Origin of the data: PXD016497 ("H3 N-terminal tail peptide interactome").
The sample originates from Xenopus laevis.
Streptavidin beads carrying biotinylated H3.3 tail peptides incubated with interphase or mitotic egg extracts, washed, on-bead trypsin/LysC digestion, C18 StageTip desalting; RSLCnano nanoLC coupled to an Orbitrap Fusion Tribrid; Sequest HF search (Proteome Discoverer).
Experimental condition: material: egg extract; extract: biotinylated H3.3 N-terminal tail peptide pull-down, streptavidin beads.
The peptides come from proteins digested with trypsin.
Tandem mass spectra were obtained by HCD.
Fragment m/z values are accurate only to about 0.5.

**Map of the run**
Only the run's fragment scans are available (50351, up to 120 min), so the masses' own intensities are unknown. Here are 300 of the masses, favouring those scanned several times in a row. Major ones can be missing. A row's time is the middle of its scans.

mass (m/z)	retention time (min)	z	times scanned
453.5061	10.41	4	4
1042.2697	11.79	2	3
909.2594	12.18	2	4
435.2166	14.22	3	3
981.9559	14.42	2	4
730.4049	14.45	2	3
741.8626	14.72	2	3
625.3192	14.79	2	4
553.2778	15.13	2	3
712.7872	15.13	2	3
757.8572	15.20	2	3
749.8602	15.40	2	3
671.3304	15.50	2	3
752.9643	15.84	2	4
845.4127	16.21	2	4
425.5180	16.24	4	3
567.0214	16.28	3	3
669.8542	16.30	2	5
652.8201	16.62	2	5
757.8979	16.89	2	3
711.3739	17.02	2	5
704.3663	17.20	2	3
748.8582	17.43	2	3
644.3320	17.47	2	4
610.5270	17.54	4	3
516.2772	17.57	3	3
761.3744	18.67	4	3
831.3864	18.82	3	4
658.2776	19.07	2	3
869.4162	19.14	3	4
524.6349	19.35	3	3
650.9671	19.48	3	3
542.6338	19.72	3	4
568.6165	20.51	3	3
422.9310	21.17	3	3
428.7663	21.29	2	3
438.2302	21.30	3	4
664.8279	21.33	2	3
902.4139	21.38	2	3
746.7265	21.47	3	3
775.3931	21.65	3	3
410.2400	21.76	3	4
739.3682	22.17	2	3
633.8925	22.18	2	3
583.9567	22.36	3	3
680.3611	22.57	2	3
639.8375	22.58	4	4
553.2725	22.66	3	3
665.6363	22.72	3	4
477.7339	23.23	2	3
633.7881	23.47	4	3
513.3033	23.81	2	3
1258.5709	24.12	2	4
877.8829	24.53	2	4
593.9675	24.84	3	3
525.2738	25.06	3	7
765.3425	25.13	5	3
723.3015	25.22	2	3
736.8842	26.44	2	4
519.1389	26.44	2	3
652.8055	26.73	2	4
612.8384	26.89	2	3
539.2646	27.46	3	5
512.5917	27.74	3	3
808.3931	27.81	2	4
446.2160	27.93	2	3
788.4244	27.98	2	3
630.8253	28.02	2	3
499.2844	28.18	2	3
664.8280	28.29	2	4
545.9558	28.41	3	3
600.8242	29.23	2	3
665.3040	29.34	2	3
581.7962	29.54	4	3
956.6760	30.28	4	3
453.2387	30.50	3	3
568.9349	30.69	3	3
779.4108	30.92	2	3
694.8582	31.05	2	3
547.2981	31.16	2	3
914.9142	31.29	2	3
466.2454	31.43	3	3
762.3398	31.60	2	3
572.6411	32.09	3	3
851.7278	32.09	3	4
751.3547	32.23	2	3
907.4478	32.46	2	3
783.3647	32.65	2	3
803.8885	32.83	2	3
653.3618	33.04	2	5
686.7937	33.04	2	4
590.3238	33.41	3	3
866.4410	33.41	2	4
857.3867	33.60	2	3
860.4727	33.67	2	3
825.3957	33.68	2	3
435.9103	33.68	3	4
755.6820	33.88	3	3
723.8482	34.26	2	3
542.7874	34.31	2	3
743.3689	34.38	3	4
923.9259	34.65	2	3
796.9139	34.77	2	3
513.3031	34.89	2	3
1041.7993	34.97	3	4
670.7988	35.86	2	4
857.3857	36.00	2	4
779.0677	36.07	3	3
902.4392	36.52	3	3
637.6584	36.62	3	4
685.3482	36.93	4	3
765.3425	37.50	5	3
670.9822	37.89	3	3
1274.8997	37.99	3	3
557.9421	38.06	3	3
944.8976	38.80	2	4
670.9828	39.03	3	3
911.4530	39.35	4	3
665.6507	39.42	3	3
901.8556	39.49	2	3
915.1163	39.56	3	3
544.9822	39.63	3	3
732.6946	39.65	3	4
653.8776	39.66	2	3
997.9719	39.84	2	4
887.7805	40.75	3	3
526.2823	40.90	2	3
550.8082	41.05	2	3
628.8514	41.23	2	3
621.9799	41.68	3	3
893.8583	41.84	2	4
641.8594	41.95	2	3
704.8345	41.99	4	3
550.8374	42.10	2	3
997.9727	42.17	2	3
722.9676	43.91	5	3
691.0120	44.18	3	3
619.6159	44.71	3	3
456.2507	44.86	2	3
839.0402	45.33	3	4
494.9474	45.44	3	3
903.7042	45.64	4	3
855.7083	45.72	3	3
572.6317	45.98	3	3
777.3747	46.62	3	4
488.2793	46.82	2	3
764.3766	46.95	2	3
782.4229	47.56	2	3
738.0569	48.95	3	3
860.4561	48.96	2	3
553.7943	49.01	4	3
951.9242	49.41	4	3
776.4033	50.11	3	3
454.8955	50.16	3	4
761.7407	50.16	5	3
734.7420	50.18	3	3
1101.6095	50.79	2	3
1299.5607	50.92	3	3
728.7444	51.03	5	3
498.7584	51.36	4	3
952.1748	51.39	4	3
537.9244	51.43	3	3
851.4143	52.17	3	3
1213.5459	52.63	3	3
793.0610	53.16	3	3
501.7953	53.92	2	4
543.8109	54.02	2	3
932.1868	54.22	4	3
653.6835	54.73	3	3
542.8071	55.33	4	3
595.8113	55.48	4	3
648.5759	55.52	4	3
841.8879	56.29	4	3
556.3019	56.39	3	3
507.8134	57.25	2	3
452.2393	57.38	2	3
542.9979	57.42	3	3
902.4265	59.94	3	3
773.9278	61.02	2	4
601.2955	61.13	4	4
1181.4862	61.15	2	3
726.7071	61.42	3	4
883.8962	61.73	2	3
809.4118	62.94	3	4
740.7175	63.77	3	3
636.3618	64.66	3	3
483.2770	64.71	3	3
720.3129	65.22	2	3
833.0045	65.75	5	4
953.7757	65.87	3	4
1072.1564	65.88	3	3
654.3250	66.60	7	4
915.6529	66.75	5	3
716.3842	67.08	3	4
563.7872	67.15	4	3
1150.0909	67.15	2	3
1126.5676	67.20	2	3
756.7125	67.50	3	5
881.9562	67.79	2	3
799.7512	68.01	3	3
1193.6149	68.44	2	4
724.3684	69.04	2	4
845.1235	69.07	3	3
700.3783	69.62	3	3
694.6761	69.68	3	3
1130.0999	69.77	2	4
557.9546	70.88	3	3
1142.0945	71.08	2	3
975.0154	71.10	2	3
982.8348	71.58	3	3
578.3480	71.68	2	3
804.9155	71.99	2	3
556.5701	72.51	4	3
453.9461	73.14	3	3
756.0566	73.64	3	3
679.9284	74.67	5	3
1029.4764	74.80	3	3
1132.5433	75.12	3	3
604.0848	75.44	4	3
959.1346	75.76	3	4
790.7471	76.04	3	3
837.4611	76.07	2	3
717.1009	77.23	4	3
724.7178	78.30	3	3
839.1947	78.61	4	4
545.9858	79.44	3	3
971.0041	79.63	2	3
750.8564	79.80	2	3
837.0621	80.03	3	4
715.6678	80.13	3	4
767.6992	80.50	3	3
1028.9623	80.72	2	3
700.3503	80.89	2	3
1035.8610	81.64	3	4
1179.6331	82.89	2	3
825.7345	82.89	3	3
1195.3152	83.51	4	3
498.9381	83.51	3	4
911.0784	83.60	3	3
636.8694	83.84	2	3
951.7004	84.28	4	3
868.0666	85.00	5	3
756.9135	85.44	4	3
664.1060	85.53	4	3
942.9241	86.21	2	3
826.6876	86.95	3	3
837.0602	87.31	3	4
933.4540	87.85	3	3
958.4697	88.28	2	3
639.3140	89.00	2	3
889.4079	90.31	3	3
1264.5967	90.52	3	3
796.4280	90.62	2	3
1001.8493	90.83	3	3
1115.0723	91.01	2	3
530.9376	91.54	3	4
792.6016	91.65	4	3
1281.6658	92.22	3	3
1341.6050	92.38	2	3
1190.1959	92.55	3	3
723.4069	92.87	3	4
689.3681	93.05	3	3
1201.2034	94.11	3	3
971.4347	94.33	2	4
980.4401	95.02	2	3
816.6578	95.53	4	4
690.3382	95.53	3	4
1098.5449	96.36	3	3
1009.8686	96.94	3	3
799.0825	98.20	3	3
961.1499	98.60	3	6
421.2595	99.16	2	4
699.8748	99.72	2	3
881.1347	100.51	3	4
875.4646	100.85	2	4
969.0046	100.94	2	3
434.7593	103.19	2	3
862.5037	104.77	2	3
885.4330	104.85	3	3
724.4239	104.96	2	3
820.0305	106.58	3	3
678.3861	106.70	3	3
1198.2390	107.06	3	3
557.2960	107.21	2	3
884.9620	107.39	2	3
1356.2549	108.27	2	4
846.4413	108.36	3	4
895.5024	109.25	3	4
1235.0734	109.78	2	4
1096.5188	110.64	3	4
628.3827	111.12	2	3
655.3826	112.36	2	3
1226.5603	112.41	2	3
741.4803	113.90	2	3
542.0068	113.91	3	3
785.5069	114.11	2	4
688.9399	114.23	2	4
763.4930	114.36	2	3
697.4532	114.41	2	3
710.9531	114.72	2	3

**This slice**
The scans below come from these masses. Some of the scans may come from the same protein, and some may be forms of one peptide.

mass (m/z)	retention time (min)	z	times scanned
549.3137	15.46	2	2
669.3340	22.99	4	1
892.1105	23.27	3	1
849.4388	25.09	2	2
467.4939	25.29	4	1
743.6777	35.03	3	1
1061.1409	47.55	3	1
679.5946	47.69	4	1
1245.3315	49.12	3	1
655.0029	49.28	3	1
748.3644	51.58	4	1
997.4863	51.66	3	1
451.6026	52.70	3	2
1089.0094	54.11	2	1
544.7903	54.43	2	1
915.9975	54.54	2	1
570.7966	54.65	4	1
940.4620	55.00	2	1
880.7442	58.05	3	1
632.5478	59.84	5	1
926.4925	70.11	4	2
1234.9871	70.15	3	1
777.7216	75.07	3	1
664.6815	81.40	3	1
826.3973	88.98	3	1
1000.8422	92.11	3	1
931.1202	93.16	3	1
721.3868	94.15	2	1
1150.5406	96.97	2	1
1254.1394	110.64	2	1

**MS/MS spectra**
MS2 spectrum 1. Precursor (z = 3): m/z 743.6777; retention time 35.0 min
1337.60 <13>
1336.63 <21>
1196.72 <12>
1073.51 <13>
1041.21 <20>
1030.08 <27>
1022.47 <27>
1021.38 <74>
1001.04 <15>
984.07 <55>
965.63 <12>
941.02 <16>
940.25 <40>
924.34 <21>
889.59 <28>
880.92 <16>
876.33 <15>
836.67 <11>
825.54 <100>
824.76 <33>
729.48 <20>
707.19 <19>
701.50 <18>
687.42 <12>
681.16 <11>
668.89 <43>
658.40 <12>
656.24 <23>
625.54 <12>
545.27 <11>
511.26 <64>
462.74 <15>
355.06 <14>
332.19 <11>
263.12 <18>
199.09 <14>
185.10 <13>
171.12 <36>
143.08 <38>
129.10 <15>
Interpreted peaks:
  924.34 y7
  462.74 y7 2+
  1021.38 y8 +P
  511.26 y8 2+
  1336.63 y11 +PSM
  668.89 y11 2+
  1030.08 y18 2+
  171.12 b2 +VA
  876.33 b9-NH3
  143.08 a2
  1022.47 y8 13C
  1337.60 y11 13C
First choice: VASTNDSFAPSMPPMHQQQR (weak, 60%)

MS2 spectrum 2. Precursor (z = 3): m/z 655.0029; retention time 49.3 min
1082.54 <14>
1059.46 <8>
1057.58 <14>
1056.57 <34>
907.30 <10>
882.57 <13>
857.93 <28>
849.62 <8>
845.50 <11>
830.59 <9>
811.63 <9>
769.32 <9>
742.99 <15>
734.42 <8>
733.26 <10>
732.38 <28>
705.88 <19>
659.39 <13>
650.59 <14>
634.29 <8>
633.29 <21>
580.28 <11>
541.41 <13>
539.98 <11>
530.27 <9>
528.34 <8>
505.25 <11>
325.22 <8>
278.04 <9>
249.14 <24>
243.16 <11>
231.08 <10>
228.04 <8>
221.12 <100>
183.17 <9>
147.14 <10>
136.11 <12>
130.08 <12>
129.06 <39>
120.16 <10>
Interpreted peaks:
  147.14 y1 +K
  278.04 y2 +M
  505.25 y4 +NL
  633.29 y5 +Q
  732.38 y6 +V
  845.50 y7 +I
  1056.57 y9 +PN
  650.59 y11 2+ +KD
  742.99 y13 2+ +GQ
  857.93 y15 2+ +TE
  249.14 b2 +TF
  907.30 b8
  129.06 y1-H2O
  231.08 b2-H2O
  221.12 a2
  120.16 immonium F
  634.29 y5 13C
  733.26 y6 13C
  1057.58 y9 13C
First choice: TFTEGQKDPNIVQNLMK (very strong, 99%)

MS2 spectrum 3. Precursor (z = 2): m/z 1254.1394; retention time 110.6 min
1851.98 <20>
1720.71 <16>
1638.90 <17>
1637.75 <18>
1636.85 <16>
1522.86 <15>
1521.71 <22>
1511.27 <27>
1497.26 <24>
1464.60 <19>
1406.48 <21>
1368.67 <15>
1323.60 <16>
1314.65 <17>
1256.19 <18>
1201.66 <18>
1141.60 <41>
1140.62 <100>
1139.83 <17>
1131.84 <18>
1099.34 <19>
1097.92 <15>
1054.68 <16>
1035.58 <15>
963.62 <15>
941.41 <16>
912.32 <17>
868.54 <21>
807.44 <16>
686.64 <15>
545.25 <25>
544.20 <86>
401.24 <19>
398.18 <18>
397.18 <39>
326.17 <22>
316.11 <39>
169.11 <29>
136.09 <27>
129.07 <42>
Interpreted peaks:
  963.62 y8
  1406.48 y12
  1636.85 y14 +TE
  868.54 y15 2+ +V
  326.17 b3 +(ac)-SVP
  397.18 b4 +A
  544.20 b5 +F
  129.07 y1-H2O
  136.09 immonium Y
  545.25 b5 13C
  1637.75 y14 13C
First choice: (ac)-SVPAFIDVTEEDQAAELRAYLK (strong, 90%)

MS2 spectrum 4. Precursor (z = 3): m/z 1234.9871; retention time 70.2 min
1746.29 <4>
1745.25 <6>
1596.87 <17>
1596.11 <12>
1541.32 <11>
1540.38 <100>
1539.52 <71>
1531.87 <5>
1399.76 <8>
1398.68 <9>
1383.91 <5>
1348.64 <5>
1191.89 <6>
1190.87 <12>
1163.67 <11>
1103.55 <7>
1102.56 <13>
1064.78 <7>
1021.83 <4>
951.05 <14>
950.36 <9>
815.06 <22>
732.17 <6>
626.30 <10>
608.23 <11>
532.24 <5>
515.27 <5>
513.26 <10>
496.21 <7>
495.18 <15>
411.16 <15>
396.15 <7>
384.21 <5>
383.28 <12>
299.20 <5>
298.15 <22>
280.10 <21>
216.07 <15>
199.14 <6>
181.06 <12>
Interpreted peaks:
  532.24 y5
  1102.56 y11
  1398.68 y14 +PQA
  1190.87 y23 2+
  1539.52 y30 2+
  1596.11 y31 2+ +I
  1163.67 y34 3+ +PTV
  216.07 b2 +SQ
  513.26 b5 +PTV
  626.30 b6 +I
  515.27 y5-NH3
  199.14 b2-NH3
  396.15 b4-H2O
  495.18 b5-H2O
  608.23 b6-H2O
  1103.55 y11 13C
  1399.76 y14 13C
First choice: SQPTVIPSQASVQPNRPFAVEAPQAPSSVSIASVQK (weak, 60%)

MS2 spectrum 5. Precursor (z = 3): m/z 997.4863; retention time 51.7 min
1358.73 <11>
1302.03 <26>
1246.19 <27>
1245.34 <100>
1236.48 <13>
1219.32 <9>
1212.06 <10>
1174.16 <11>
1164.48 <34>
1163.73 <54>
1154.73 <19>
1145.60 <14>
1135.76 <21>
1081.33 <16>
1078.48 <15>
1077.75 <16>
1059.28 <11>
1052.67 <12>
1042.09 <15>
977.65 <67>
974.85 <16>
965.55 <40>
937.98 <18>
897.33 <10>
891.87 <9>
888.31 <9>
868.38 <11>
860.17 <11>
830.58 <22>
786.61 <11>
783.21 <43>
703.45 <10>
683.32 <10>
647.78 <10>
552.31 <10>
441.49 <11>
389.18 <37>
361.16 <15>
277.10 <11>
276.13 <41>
Interpreted peaks:
  703.45 y6
  552.31 y9 2+ +RED
  786.61 y13 2+
  977.65 y17 2+
  1042.09 y18 2+ +E
  1077.75 y19 2+ +A
  1163.73 y21 2+ +GD
  1245.34 y22 2+ +Y
  1302.03 y23 2+ +I
  868.38 y23 3+
  276.13 b3 +SGM
  389.18 b4 +L
  1154.73 y21-H2O 2+
  361.16 a4
  1078.48 b20-NH3 2+ or b20-H2O 2+
First choice: SGMLIYGDAEPVADEKNPREDSEINIK (strong, 90%)

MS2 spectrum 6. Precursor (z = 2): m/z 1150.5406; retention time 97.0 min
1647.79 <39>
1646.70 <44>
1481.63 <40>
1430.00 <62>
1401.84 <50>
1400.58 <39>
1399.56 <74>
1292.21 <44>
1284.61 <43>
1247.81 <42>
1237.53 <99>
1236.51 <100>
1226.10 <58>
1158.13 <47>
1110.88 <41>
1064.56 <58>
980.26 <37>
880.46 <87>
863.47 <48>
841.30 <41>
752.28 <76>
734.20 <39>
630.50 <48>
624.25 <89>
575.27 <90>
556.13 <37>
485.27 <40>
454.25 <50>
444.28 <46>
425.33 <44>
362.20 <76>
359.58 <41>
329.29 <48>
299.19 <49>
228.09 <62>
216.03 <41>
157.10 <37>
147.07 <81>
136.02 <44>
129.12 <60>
Interpreted peaks:
  147.07 y1 +K
  362.20 y3 +SQ
  624.25 y5 +MM
  752.28 y6 +Q
  880.46 y7 +Q
  1236.51 y11
  1399.56 y12 +Y
  228.09 b3 +AVG
  129.12 y1-H2O
  299.19 a4
  1064.56 y9 or b10
  136.02 immonium Y
  1400.58 y12 13C
First choice: AVGVSQLDMYGDALQQMMSQK (strong, 90%)

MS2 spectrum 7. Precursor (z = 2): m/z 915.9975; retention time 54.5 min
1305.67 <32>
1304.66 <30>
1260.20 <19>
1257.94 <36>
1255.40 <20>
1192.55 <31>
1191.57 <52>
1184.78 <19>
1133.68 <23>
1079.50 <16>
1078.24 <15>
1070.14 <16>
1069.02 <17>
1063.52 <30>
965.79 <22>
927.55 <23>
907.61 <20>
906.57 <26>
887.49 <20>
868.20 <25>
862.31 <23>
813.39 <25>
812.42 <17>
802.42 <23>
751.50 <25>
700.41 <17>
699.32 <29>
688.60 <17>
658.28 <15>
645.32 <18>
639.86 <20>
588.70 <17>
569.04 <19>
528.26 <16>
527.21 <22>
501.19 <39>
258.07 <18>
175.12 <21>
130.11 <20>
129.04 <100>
Interpreted peaks:
  501.19 y5
  699.32 y7 +PT
  812.42 y8 +I
  927.55 y9 +D
  1191.57 y11 +TY
  1304.66 y12 +I
  258.07 b2 +KE
  527.21 b5 +LGV
  129.04 y1-H2O
  887.49 b8-NH3
  700.41 y7 13C
  1192.55 y11 13C
First choice: KELGVITYDIPTPAGEK (weak, 45%) / KEIGVITYDIPTPAGEK (weak, 45%)

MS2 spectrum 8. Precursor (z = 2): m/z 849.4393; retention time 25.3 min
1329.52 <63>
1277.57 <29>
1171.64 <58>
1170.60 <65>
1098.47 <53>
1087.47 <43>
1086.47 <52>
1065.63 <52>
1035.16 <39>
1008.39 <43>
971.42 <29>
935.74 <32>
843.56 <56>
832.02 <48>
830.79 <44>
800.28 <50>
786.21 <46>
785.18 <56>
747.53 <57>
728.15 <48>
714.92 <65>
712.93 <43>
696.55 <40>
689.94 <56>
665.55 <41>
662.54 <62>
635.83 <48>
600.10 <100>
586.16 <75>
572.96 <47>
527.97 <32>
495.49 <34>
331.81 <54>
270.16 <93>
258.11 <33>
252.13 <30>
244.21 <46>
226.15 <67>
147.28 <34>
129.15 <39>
Interpreted peaks:
  244.21 y2 +PK
  971.42 y8
  1086.47 y9 +D
  1329.52 y11 +DK
  665.55 y11 2+
  714.92 y12 2+ +V
  270.16 b3 +GVI
  1098.47 b10
  662.54 b12 2+ +PQ
  226.15 y2-H2O
  252.13 b3-H2O
  129.15 a2 or y1-H2O
  1087.47 y9 13C
First choice: GVIVDKDFSHPQMPK (strong, 90%)

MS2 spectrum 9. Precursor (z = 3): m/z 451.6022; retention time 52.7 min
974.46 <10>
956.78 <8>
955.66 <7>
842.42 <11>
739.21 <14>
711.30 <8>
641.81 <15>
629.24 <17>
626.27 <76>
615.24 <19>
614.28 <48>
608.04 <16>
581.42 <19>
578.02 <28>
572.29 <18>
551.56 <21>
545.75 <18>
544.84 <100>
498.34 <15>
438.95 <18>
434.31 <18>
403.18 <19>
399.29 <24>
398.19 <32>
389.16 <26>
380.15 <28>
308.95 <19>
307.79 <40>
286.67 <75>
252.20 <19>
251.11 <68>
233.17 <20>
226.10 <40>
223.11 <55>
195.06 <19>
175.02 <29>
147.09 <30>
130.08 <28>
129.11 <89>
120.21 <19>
Interpreted peaks:
  147.09 y1 +K
  389.16 y3 +LE
  195.06 y3 2+
  614.28 y5 +PK
  307.79 y5 2+
  842.42 y7 +DL
  955.66 y8 +L
  251.11 b2 +HL
  398.19 b3 +F
  626.27 b5 +LD
  403.18 b10 3+
  129.11 y1-H2O
  233.17 b2-H2O
  380.15 b3-H2O
  223.11 a2
  615.24 y5 13C
First choice: HLFLDLPKLEK (very strong, 99%)

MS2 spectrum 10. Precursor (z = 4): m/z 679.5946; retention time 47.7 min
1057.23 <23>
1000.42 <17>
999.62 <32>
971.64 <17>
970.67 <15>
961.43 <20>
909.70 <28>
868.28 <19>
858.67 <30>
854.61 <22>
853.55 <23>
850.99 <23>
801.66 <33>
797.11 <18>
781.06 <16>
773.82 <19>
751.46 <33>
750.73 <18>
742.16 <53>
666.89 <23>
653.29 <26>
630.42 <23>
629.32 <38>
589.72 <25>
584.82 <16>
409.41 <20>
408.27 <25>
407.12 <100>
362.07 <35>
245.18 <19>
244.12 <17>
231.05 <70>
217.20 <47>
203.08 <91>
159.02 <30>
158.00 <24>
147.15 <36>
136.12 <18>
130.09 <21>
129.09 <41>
Interpreted peaks:
  147.15 y1 +K
  407.12 y3 +PY
  629.32 y11 2+
  750.73 y14 2+ +GAD
  801.66 y15 2+ +T
  858.67 y16 2+ +N
  999.62 y19 2+ +GPQ
  666.89 y19 3+
  1057.23 y20 2+ +D
  231.05 b2 +MV
  362.07 b3 +M
  129.09 y1-H2O
  203.08 a2
  136.12 immonium Y
  408.27 y3 13C
First choice: MVMIQDGPQNTGADKPLRIAGDPYK (strong, 90%)

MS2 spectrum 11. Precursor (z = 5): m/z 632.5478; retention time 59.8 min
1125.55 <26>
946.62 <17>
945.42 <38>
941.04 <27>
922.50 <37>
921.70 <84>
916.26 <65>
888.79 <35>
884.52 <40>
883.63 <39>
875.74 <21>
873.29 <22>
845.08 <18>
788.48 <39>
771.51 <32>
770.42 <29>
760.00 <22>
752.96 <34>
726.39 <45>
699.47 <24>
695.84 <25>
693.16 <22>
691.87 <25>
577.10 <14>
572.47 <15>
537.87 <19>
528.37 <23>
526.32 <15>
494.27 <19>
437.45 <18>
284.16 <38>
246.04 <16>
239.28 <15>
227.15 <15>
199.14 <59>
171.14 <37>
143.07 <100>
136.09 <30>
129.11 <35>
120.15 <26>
Interpreted peaks:
  528.37 y4
  770.42 y6 +NQ
  883.63 y7 +I
  1125.55 y9 +EI
  695.84 y11 2+ +HQ
  752.96 y12 2+ +N
  788.48 y13 2+ +A
  526.32 y13 3+
  845.08 y14 2+ +L
  888.79 y15 2+ +S
  945.42 y16 2+ +N
  921.70 y23 3+
  171.14 b2 +GI
  284.16 b3 +I
  494.27 b5 +IP
  129.11 y1-H2O
  227.15 y2-NH3
  143.07 a2
  120.15 immonium F
First choice: GIIIPERETLFNSLANHQEIINQQRPK (very strong, 99%)

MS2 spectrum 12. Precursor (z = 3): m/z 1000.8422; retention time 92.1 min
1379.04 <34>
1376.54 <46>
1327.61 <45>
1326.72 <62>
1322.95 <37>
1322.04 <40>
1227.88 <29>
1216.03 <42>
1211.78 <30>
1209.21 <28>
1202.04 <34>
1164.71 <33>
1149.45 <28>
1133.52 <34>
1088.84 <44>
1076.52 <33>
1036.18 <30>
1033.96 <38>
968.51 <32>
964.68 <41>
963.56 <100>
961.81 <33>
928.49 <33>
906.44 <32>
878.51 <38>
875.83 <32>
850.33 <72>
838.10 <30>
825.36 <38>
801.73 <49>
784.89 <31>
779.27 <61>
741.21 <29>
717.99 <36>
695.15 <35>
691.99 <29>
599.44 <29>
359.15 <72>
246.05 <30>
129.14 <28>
Interpreted peaks:
  691.99 y6
  779.27 y7 +S
  850.33 y8 +A
  963.56 y9 +L
  1076.52 y10 +I
  838.10 y16 2+
  1322.04 y24 2+
  246.05 b2 +NM
  359.15 b3 +I
  1211.78 b10
  1326.72 b11 +D
  129.14 y1-H2O
  964.68 y9 13C
  1327.61 b11 13C
First choice: NMIILENRNIDPVSGEEILASVEETSK (strong, 90%)

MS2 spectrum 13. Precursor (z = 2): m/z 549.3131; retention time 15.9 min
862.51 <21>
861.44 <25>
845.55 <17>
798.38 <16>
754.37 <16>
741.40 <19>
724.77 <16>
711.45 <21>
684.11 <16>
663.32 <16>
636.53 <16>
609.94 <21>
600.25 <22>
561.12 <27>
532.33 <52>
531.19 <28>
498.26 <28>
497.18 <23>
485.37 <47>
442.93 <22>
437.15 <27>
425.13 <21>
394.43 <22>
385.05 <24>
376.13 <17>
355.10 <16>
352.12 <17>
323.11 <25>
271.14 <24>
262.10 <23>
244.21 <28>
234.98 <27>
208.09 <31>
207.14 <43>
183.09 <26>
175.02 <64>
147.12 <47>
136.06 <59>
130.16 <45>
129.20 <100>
Interpreted peaks: nothing assigned
First choice: none found

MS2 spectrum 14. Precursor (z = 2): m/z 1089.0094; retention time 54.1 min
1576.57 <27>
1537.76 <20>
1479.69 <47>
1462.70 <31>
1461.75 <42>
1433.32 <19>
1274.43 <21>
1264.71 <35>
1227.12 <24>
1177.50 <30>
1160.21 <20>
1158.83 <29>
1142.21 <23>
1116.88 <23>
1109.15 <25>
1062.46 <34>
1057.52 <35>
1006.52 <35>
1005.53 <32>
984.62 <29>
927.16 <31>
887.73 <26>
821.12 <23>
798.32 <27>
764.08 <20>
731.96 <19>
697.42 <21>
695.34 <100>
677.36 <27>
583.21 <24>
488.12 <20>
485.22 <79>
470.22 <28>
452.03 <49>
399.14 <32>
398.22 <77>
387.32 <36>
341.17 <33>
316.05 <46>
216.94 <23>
Interpreted peaks:
  341.17 y3 +PPK
  398.22 y4 +G
  485.22 y5 +S
  695.34 y7 +PI
  1006.52 y10 +SGS(ph)
  1160.21 y12 +GP
  1274.43 y13 +N
  731.96 y15 2+ +TS
  1576.57 y16 +N
  216.94 b2 +TD
  316.05 b3 +V
  387.32 b4 +A
  488.12 b5 +T
  677.36 y7-H2O
  1005.53 y11-H3PO4
  1062.46 y12-H3PO4
  470.22 b5-H2O
  583.21 b6-H2O
  697.42 b7-H2O
  798.32 b8-H2O
First choice: TDVATLNTSNGPSGS(ph)PISGPPK (strong, 90%) / TDVATLNTSNGPS(ph)GSPISGPPK (very weak, 10%)

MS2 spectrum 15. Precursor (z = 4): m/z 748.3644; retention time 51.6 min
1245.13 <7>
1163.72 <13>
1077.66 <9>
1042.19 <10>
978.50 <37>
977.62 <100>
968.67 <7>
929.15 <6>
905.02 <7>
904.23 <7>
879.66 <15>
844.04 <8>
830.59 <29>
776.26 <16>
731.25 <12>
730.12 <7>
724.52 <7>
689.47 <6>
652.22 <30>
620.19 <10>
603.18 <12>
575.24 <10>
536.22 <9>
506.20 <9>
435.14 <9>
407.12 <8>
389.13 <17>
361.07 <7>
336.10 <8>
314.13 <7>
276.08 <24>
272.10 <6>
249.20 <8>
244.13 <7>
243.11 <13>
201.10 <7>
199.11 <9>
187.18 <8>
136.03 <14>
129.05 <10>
The same neutral mass as scan 5, at another charge and at about the same time. Recurring here: scan 5's b3, b4, y17 2+, y18 2+, y19 2+, y21 2+ and y22 2+.
Interpreted peaks:
  844.04 y14 2+
  879.66 y15 2+ +A
  929.15 y16 2+ +V
  977.62 y17 2+ +P
  652.22 y17 3+
  1042.19 y18 2+ +E
  1077.66 y19 2+ +A
  1163.72 y21 2+ +GD
  776.26 y21 3+
  1245.13 y22 2+ +Y
  276.08 b3 +SGM
  389.13 b4 +L
  129.05 y1-H2O
  243.11 y2-NH3
  830.59 y22 3+ or b16-NH3 2+
  136.03 immonium Y
First choice: SGMLIYGDAEPVADEKNPREDSEINIK (very strong, 99%)

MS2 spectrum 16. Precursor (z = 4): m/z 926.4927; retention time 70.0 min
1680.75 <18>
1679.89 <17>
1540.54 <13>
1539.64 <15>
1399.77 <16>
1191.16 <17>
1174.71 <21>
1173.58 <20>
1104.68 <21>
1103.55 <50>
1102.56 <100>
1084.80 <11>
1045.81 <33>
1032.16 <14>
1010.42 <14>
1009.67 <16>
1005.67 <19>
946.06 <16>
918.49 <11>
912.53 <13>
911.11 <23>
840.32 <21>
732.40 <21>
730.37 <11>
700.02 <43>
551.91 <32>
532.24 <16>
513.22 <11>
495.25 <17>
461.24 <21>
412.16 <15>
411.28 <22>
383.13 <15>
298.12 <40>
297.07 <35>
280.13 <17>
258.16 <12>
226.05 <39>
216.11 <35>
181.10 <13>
Interpreted peaks:
  461.24 y4
  532.24 y5 +A
  732.40 y7 +SI
  918.49 y9 +SV
  1005.67 y10 +S
  1102.56 y11 +P
  551.91 y11 2+
  1173.58 y12 +A
  700.02 y14 2+ +PQ
  1539.64 y30 2+
  216.11 b2 +SQ
  513.22 b5 +PTV
  258.16 y2-NH3
  1679.89 y17-H2O
  495.25 b5-H2O
  1103.55 y11 13C
  1680.75 y17-H2O 13C
First choice: SQPTVIPSQASVQPNRPFAVEAPQAPSSVSIASVQK (strong, 90%)

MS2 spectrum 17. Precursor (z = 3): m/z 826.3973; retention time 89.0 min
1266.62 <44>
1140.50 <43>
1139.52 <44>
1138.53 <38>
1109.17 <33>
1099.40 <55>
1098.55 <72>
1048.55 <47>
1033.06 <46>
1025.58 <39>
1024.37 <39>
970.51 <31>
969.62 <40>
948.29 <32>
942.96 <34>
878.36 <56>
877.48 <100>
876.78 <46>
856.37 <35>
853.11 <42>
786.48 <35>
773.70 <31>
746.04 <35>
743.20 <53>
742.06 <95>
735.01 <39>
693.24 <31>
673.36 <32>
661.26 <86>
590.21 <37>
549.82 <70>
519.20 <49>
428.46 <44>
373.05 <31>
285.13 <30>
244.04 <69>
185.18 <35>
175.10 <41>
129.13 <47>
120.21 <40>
Interpreted peaks:
  175.10 y1 +R
  519.20 y4 +SEQ
  590.21 y5 +A
  661.26 y6 +A
  877.48 y8 +SE
  1024.37 y9 +F
  1138.53 y10 +N
  1266.62 y11 +Q
  285.13 b2 +HF
  428.46 b7 2+
  969.62 b8 +N
  1098.55 b9 +E
  549.82 b9 2+
  120.21 immonium F
  878.36 y8 13C
  970.51 b8 13C
  1099.40 b9 13C
First choice: HFTENLLNELQNFSEAASEQR (very strong, 99%)

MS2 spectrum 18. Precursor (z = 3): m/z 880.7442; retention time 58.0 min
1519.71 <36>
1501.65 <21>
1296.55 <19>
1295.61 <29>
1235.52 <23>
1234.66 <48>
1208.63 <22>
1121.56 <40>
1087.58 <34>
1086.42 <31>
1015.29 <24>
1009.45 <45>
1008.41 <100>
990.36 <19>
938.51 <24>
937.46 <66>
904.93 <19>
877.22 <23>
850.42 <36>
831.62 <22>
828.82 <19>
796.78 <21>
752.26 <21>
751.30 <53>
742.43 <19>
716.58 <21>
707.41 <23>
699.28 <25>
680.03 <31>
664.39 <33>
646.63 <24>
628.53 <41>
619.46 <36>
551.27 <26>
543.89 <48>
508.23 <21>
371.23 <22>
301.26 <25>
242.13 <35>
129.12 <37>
Interpreted peaks:
  301.26 y3 +GPK
  551.27 y5 +YS
  751.30 y7 +AE
  850.42 y8 +V
  937.46 y9 +S
  1008.41 y10 +A
  1121.56 y11 +I
  1208.63 y12 +S
  1295.61 y13 +S
  1015.29 b8
  508.23 b8 2+
  1086.42 b9 +A
  543.89 b9 2+
  716.58 b13 2+
  1519.71 b14 +S
  129.12 y1-H2O
  371.23 y4-NH3
  990.36 y10-H2O
  664.39 b12-H2O 2+
  1501.65 b14-H2O
  752.26 y7 13C
  938.51 y9 13C
  1009.45 y10 13C
  1296.55 y13 13C
First choice: NAERDWENASTASSIASVAEYSGPK (very strong, 99%)

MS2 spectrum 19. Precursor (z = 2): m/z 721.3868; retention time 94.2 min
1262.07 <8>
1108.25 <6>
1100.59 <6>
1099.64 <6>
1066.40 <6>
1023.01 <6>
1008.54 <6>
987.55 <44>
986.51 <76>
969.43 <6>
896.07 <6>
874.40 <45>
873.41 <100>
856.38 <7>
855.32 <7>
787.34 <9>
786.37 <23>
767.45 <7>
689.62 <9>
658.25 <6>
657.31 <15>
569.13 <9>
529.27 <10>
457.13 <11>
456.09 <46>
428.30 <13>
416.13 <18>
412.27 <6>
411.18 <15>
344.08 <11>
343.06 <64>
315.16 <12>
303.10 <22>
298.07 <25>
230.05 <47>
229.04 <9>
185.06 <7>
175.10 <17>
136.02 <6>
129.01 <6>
Interpreted peaks:
  175.10 y1 +R
  303.10 y2 +Q
  416.13 y3 +L
  529.27 y4 +L
  657.31 y5 +Q
  786.37 y6 +E
  873.41 y7 +S
  986.51 y8 +L
  1099.64 y9 +L
  229.04 b2 +(ac)-AD
  343.06 b3 +N
  456.09 b4 +L
  569.13 b5 +L
  855.32 y7-H2O
  856.38 y7-NH3
  969.43 y8-NH3
  767.45 b7-H2O
  1008.54 b9-H2O
  315.16 a3
  457.13 b4 13C
  658.25 y5 13C
  787.34 y6 13C
  874.40 y7 13C
  987.55 y8 13C
  1100.59 y9 13C
First choice: (ac)-ADNLLSEQLLQR (very strong, 99%)

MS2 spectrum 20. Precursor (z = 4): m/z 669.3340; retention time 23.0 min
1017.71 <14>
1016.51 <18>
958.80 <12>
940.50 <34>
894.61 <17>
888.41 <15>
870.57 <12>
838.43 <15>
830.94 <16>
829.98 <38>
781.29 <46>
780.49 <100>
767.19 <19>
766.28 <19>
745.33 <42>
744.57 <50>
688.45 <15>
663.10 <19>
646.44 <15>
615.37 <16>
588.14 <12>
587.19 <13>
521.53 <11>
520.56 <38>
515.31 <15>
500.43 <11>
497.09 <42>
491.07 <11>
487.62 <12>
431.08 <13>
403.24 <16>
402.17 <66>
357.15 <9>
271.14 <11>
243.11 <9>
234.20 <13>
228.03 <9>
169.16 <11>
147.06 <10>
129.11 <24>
Interpreted peaks:
  147.06 y1 +K
  234.20 y2 +S
  402.17 y4 +PA
  515.31 y5 +I
  646.44 y6 +M
  888.41 y8 +EI
  1016.51 y9 +Q
  357.15 b7 2+
  587.19 b11 2+
  744.57 b15 2+
  497.09 b15 3+
  780.49 b16 2+ +A
  520.56 b16 3+
  829.98 b17 2+ +V
  958.80 b19 2+ +QE
  129.11 y1-H2O
  403.24 y4 13C
  1017.71 y9 13C
First choice: GRPTPGFHHGEGSGNAVQEIMIPASK (very strong, 99%)

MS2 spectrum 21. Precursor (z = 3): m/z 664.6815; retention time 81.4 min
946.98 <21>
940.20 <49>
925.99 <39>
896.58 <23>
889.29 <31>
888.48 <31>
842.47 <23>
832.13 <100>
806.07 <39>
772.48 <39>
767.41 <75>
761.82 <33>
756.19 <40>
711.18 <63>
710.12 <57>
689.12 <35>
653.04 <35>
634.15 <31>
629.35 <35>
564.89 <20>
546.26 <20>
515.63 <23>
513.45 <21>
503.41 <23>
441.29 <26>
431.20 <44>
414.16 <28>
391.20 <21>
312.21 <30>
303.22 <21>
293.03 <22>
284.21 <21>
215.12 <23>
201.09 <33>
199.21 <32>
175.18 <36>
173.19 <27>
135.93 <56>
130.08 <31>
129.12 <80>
Interpreted peaks:
  303.22 y2 +RK
  431.20 y3 +K
  546.26 y4 +D
  772.48 y6 +II
  515.63 y8 2+ +EQ
  564.89 y9 2+ +V
  629.35 y10 2+ +E
  711.18 y11 2+ +Y
  767.41 y12 2+ +L
  832.13 y13 2+ +E
  896.58 y14 2+ +E
  940.20 y15 2+ +S
  201.09 b2 +(ac)-AS
  129.12 y1-H2O
  312.21 b3-H2O
  441.29 b4-H2O
  173.19 a2
  414.16 y3-NH3 or y10-H2O 3+
  135.93 immonium Y
First choice: (ac)-ASEELYEVEQIIDKRK (very strong, 99%)

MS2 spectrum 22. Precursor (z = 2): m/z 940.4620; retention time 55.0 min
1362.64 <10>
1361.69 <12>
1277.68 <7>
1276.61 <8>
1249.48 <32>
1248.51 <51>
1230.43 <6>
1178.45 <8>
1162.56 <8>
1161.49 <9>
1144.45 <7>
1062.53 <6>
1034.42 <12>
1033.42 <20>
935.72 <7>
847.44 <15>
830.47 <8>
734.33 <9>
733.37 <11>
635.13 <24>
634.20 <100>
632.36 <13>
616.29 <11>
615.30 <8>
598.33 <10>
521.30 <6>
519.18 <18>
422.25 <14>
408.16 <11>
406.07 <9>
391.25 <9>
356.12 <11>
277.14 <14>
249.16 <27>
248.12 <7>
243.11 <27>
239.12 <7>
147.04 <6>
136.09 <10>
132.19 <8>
Interpreted peaks:
  147.04 y1 +K
  248.12 y2 +T
  422.25 y4 +SS
  634.20 y6 +PD
  733.37 y7 +V
  1161.49 y10 +QWN
  1248.51 y11 +S
  1361.69 y12 +I
  277.14 b2 +LY
  391.25 b3 +N
  519.18 b4 +Q
  632.36 b5 +I
  616.29 y6-H2O
  1144.45 y10-NH3
  1230.43 y11-H2O
  615.30 b5-NH3
  249.16 a2
  847.44 b7 or y8
  1033.42 y9 or b8
  136.09 immonium Y
  635.13 y6 13C
  1162.56 y10 13C
  1249.48 y11 13C
  1362.64 y12 13C
First choice: LYNQISQWNVPDSSTK (very strong, 99%)

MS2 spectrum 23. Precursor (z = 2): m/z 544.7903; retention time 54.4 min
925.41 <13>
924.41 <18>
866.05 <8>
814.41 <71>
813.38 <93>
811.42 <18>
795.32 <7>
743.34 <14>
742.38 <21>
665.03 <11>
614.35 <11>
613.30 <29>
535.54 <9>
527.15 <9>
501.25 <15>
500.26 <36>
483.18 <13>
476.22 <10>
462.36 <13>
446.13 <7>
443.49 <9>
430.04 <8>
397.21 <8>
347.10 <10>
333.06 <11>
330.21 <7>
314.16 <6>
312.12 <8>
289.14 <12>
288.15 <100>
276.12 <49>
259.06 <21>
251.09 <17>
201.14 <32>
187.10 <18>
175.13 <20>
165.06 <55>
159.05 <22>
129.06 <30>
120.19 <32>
Interpreted peaks:
  175.13 y1 +R
  288.15 y2 +L
  500.26 y4 +PD
  251.09 y4 2+
  613.30 y5 +I
  742.38 y6 +E
  813.38 y7 +A
  276.12 b2 +FQ
  347.10 b3 +A
  476.22 b4 +E
  483.18 y4-NH3
  795.32 y7-H2O
  924.41 y8-NH3
  462.36 y8-H2O 2+
  259.06 b2-NH3
  330.21 b3-NH3
  501.25 y4 13C
  614.35 y5 13C
  925.41 y8-NH3 13C
First choice: FQAEIPDLR (very strong, 99%)

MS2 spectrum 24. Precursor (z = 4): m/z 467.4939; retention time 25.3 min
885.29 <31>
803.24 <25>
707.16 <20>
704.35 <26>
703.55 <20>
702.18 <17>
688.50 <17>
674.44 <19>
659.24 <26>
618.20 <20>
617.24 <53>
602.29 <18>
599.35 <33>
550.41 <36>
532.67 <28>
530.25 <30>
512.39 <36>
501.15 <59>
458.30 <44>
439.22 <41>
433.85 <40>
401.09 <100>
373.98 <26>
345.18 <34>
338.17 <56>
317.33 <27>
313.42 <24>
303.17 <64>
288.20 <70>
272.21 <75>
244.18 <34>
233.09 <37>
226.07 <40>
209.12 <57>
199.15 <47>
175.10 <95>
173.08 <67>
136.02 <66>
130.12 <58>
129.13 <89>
Interpreted peaks:
  175.10 y1 +R
  288.20 y2 +L
  530.25 y4 +EI
  704.35 y6 +SS
  209.12 b2 +AH
  338.17 b3 +E
  226.07 b4 2+ +L
  532.67 b10 2+
  599.35 y16 3+ or y5-H2O
First choice: AHELSPDDKAVSSEILR (very strong, 99%)

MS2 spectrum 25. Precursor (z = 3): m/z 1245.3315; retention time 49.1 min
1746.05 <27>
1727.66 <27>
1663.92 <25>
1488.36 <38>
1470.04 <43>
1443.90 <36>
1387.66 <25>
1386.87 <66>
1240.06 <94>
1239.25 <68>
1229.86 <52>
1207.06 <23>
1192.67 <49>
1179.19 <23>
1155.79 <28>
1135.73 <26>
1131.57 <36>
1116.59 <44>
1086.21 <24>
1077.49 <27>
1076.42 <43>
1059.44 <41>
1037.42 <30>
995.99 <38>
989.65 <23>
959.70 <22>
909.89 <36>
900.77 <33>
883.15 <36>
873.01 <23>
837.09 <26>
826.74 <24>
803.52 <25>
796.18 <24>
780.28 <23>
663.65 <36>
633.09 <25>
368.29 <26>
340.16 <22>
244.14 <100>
Interpreted peaks:
  244.14 y2 +PK
  796.18 y8
  1135.73 y11 +PNK
  995.99 y19 2+
  1131.57 y22 2+ +SIA
  1386.87 y28 2+
  1443.90 y29 2+ +N
  1179.19 y36 3+
  368.29 b4
  1059.44 b11
  780.28 b17 2+
  837.09 b18 2+ +I
  1192.67 b24 2+
  1470.04 b30 2+
  1746.05 b36 2+
  340.16 y3-NH3 or a4
  1239.25 precursor-H2O 3+
First choice: QAAPAAPLKNPPASASSIAPQTWQGSAPNKPAAQ(deam)AIPK (weak, 50%) / QAAPAAPLKNPPASASSIAPQTWQGSAPN(deam)KPAAQAIPK (very weak, 10%) / QAAPAAPLKNPPASASSIAPQ(deam)TWQGSAPNKPAAQAIPK (very weak, 10%)

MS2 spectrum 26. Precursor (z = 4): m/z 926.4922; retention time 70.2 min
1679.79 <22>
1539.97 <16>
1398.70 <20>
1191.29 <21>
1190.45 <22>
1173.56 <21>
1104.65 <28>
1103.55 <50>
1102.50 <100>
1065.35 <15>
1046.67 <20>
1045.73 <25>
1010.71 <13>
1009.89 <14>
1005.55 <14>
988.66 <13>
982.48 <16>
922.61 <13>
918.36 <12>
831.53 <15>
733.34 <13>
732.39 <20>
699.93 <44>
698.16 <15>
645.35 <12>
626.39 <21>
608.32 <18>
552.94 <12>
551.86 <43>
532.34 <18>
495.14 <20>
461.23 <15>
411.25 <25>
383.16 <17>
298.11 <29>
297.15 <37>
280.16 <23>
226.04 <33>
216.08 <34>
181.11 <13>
Same precursor as scan 16 and at about the same time. The peaks in common include scan 16's y5, y7, y9, y10, y11, y11 2+, y12 and y14 2+.
Interpreted peaks:
  461.23 y4
  532.34 y5 +A
  645.35 y6 +I
  732.39 y7 +S
  831.53 y8 +V
  918.36 y9 +S
  1005.55 y10 +S
  1102.50 y11 +P
  551.86 y11 2+
  1173.56 y12 +A
  1398.70 y14 +PQ
  699.93 y14 2+
  1190.45 y23 2+
  216.08 b2 +SQ
  626.39 b6
  1679.79 y17-H2O
  495.14 b5-H2O
  608.32 b6-H2O
  1103.55 y11 13C
First choice: SQPTVIPSQASVQPNRPFAVEAPQAPSSVSIASVQK (strong, 90%)

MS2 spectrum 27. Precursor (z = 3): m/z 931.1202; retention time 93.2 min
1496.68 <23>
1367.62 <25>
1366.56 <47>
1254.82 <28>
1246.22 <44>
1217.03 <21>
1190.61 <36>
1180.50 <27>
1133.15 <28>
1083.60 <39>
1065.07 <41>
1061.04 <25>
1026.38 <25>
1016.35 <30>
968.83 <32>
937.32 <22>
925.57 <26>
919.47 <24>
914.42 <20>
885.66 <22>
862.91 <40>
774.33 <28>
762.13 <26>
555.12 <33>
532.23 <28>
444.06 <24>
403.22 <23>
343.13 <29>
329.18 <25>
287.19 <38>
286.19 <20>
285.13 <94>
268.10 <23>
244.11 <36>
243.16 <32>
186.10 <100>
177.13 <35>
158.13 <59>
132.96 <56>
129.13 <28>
Interpreted peaks:
  403.22 y3 +KQK
  532.23 y4 +E
  774.33 y6 +LE
  1180.50 y9 +DQY
  1366.56 y10 +W
  862.91 y13 2+ +DLE
  968.83 y15 2+ +VL
  1026.38 y16 2+ +D
  186.10 b2 +NA
  285.13 b3 +V
  268.10 b3-NH3
  158.13 a2
  129.13 y1-H2O or y2-H2O 2+
  937.32 b9-H2O or y7
  1367.62 y10 13C
First choice: NAVQDVNDVLDLEWDQYLEEKQK (very strong, 99%)

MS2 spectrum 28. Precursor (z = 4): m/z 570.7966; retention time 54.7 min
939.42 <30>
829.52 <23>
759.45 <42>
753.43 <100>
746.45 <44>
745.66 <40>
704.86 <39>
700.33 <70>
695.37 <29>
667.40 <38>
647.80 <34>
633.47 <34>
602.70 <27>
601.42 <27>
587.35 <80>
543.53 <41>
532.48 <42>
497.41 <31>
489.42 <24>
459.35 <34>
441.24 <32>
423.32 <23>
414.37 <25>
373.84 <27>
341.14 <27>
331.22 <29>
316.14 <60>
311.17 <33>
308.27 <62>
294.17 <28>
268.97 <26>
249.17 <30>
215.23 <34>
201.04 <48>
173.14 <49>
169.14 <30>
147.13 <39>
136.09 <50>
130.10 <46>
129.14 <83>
Interpreted peaks:
  147.13 y1 +K
  331.22 y3 +AI
  459.35 y4 +Q
  587.35 y5 +Q
  294.17 y5 2+
  700.33 y6 +I
  308.27 b3 +GLH
  647.80 b12 2+
  704.86 b13 2+ +N
  129.14 y1-H2O
  753.43 y7-H2O
First choice: GLHPDSVDKDVMNTAIQQAIK (strong, 90%)

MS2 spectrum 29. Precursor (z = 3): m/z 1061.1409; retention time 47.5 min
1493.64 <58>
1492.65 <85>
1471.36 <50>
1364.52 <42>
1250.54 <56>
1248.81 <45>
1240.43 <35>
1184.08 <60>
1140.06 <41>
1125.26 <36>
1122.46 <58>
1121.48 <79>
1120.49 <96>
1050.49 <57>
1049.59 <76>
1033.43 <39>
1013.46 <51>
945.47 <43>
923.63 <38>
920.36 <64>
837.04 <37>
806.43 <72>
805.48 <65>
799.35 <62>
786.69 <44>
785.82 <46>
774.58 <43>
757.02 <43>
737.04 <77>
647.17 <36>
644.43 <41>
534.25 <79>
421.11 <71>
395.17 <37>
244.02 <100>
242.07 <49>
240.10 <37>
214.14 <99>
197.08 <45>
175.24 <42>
Interpreted peaks:
  175.24 y1 +R
  421.11 y3 +MD
  534.25 y4 +L
  647.17 y5 +I
  805.48 y7 +SA
  920.36 y8 +D
  1049.59 y9 +E
  1120.49 y10 +A
  1492.65 y13 +ENE
  1140.06 y20 2+
  242.07 b2 +QL
  1013.46 b9-H2O
  214.14 a2
  1050.49 y9 13C
  1121.48 y10 13C
  1493.64 y13 13C
First choice: QLSTEQESKSEQDQAENEAEDSAILMDR (strong, 90%)

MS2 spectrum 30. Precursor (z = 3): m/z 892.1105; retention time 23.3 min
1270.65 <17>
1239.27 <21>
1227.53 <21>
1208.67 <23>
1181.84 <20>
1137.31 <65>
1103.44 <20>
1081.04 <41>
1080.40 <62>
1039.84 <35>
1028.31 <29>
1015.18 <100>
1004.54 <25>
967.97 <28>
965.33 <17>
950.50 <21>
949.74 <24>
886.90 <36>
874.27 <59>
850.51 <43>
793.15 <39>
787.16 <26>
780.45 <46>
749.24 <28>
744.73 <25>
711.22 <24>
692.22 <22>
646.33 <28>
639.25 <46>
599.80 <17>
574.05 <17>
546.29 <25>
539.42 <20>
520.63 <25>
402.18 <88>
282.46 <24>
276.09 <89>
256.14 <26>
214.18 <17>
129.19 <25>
Same neutral mass as scan 20, at another charge and at about the same time. The peaks in common include scan 20's b15 2+, b16 2+, b16 3+, y4 and y6.
Interpreted peaks:
  402.18 y4
  646.33 y6 +MI
  214.18 b2 +GR
  850.51 b8
  744.73 b15 2+
  780.45 b16 2+ +A
  520.63 b16 3+
  639.25 b19 3+ +VQE
  1015.18 b20 2+ +I
  1080.40 b21 2+ +M
  1137.31 b22 2+ +I
First choice: GRPTPGFHHGEGSGNAVQEIMIPASK (strong, 90%)

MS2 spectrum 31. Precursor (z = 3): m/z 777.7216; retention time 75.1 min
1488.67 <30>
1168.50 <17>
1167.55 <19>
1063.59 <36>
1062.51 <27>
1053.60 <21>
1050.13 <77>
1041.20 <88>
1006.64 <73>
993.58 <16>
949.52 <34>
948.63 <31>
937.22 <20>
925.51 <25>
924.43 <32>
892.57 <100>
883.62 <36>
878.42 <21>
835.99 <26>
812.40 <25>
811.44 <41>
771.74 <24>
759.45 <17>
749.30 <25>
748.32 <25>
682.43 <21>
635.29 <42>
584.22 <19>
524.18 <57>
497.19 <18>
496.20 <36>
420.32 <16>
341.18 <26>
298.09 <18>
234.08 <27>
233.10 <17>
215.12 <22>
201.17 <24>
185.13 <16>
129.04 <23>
Interpreted peaks:
  233.10 y2 +LT
  748.32 y7
  201.17 b2 +LS
  524.18 b5 +DAH
  993.58 b10
  835.99 b16 2+
  892.57 b17 2+ +L
  948.63 b18 2+ +I
  1006.64 b19 2+ +D
  1050.13 b20 2+ +S
  215.12 y2-H2O
  298.09 b3-H2O
  883.62 b17-H2O 2+
  1041.20 b20-H2O 2+
  496.20 a5
  771.74 precursor-H2O 3+
First choice: LSDAHPSTIATSMRDSLIDSLT (strong, 90%)

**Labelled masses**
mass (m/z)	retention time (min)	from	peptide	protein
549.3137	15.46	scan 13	unlabelled	-
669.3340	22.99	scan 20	GRPTPGFHHGEGSGNAVQEIMIPASK	fubp1.S
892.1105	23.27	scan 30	GRPTPGFHHGEGSGNAVQEIMIPASK	fubp1.S
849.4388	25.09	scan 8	GVIVDKDFSHPQMPK	T-complex protein 1 subunit epsilon (A0A974GZ61)
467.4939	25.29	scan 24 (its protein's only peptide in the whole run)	AHELSPDDKAVSSEILR	ppid.S (rests on one peptide)
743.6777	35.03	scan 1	VASTNDSFAPSMPPMHQQQR (uncertain)	fubp1.S, if the peptide is right
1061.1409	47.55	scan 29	QLSTEQESKSEQDQAENEAEDSAILMDR	eif3c
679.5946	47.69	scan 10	MVMIQDGPQNTGADKPLRIAGDPYK	fubp1.S
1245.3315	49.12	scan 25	QAAPAAPLKNPPASASSIAPQTWQGSAPNKPAAQ(deam)AIPK (only a guess)	nup214.L, if the peptide is right
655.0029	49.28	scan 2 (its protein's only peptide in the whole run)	TFTEGQKDPNIVQNLMK	s100a11.L (rests on one peptide)
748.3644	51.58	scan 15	SGMLIYGDAEPVADEKNPREDSEINIK	mideas.L
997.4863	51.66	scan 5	SGMLIYGDAEPVADEKNPREDSEINIK	mideas.L
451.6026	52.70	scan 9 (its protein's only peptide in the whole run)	HLFLDLPKLEK	mars1.L (rests on one peptide)
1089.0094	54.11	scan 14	TDVATLNTSNGPSGS(ph)PISGPPK (site uncertain)	Valine--tRNA ligase (A0A974H617)
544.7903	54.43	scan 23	FQAEIPDLR	mideas.L
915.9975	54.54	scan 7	KELGVITYDIPTPAGEK (I or L uncertain)	Valine--tRNA ligase (A0A974H617)
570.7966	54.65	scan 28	GLHPDSVDKDVMNTAIQQAIK	znf622.L
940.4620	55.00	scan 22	LYNQISQWNVPDSSTK	nup214.L
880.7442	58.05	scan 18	NAERDWENASTASSIASVAEYSGPK	Calmodulin-regulated spectrin-associated protein 1-like isoform X1 (A0A8J1LHX2)
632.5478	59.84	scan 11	GIIIPERETLFNSLANHQEIINQQRPK	nup214.L
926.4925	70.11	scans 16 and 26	SQPTVIPSQASVQPNRPFAVEAPQAPSSVSIASVQK	nup214.L
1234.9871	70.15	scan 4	SQPTVIPSQASVQPNRPFAVEAPQAPSSVSIASVQK (uncertain)	nup214.L, if the peptide is right
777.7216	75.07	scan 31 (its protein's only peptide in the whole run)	LSDAHPSTIATSMRDSLIDSLT	eif6 (rests on one peptide)
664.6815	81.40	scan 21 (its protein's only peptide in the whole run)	(ac)-ASEELYEVEQIIDKRK	cdyl.S (rests on one peptide)
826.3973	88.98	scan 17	HFTENLLNELQNFSEAASEQR	knstrn.L
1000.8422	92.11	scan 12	NMIILENRNIDPVSGEEILASVEETSK	knstrn.L
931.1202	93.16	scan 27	NAVQDVNDVLDLEWDQYLEEKQK	nup214.L
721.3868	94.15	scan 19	(ac)-ADNLLSEQLLQR	farsa-b
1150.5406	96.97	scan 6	AVGVSQLDMYGDALQQMMSQK	mideas.L
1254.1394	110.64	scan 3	(ac)-SVPAFIDVTEEDQAAELRAYLK	eif3m

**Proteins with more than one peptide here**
- Scans 5, 6, 15 and 23: 3 peptides of Mitotic deacetylase-associated SANT domain protein isoform X1 (mideas.L, A0A8J0TLL8). These scans cover residues 140-160, 701-709 and 852-878 of its 1080 residues.
- Scans 7 and 14: 2 peptides of Valine--tRNA ligase (XELAEV_18042470mg, A0A974H617). These scans cover residues 191-212 and 254-270 of its 1243 residues.
- Scans 10, 20 and 30: 2 peptides of Far upstream element-binding protein 1 (fubp1.S, A0A8J0V8K7). These scans cover residues 159-184 and 207-231 of its 666 residues. Scan 1 may belong here too.
- Scans 11, 16, 22, 26 and 27: 4 peptides of Nuclear pore complex protein Nup214 (nup214.L, Q9PVZ2). These scans cover residues 637-672, 827-849, 852-878 and 891-906 of its 2037 residues. Scans 4 and 25 may belong here too.
- Scans 12 and 17: 2 peptides of Small kinetochore-associated protein isoform X1 (knstrn.L, A0A1L8FB00). These scans cover residues 142-168 and 175-195 of its 242 residues.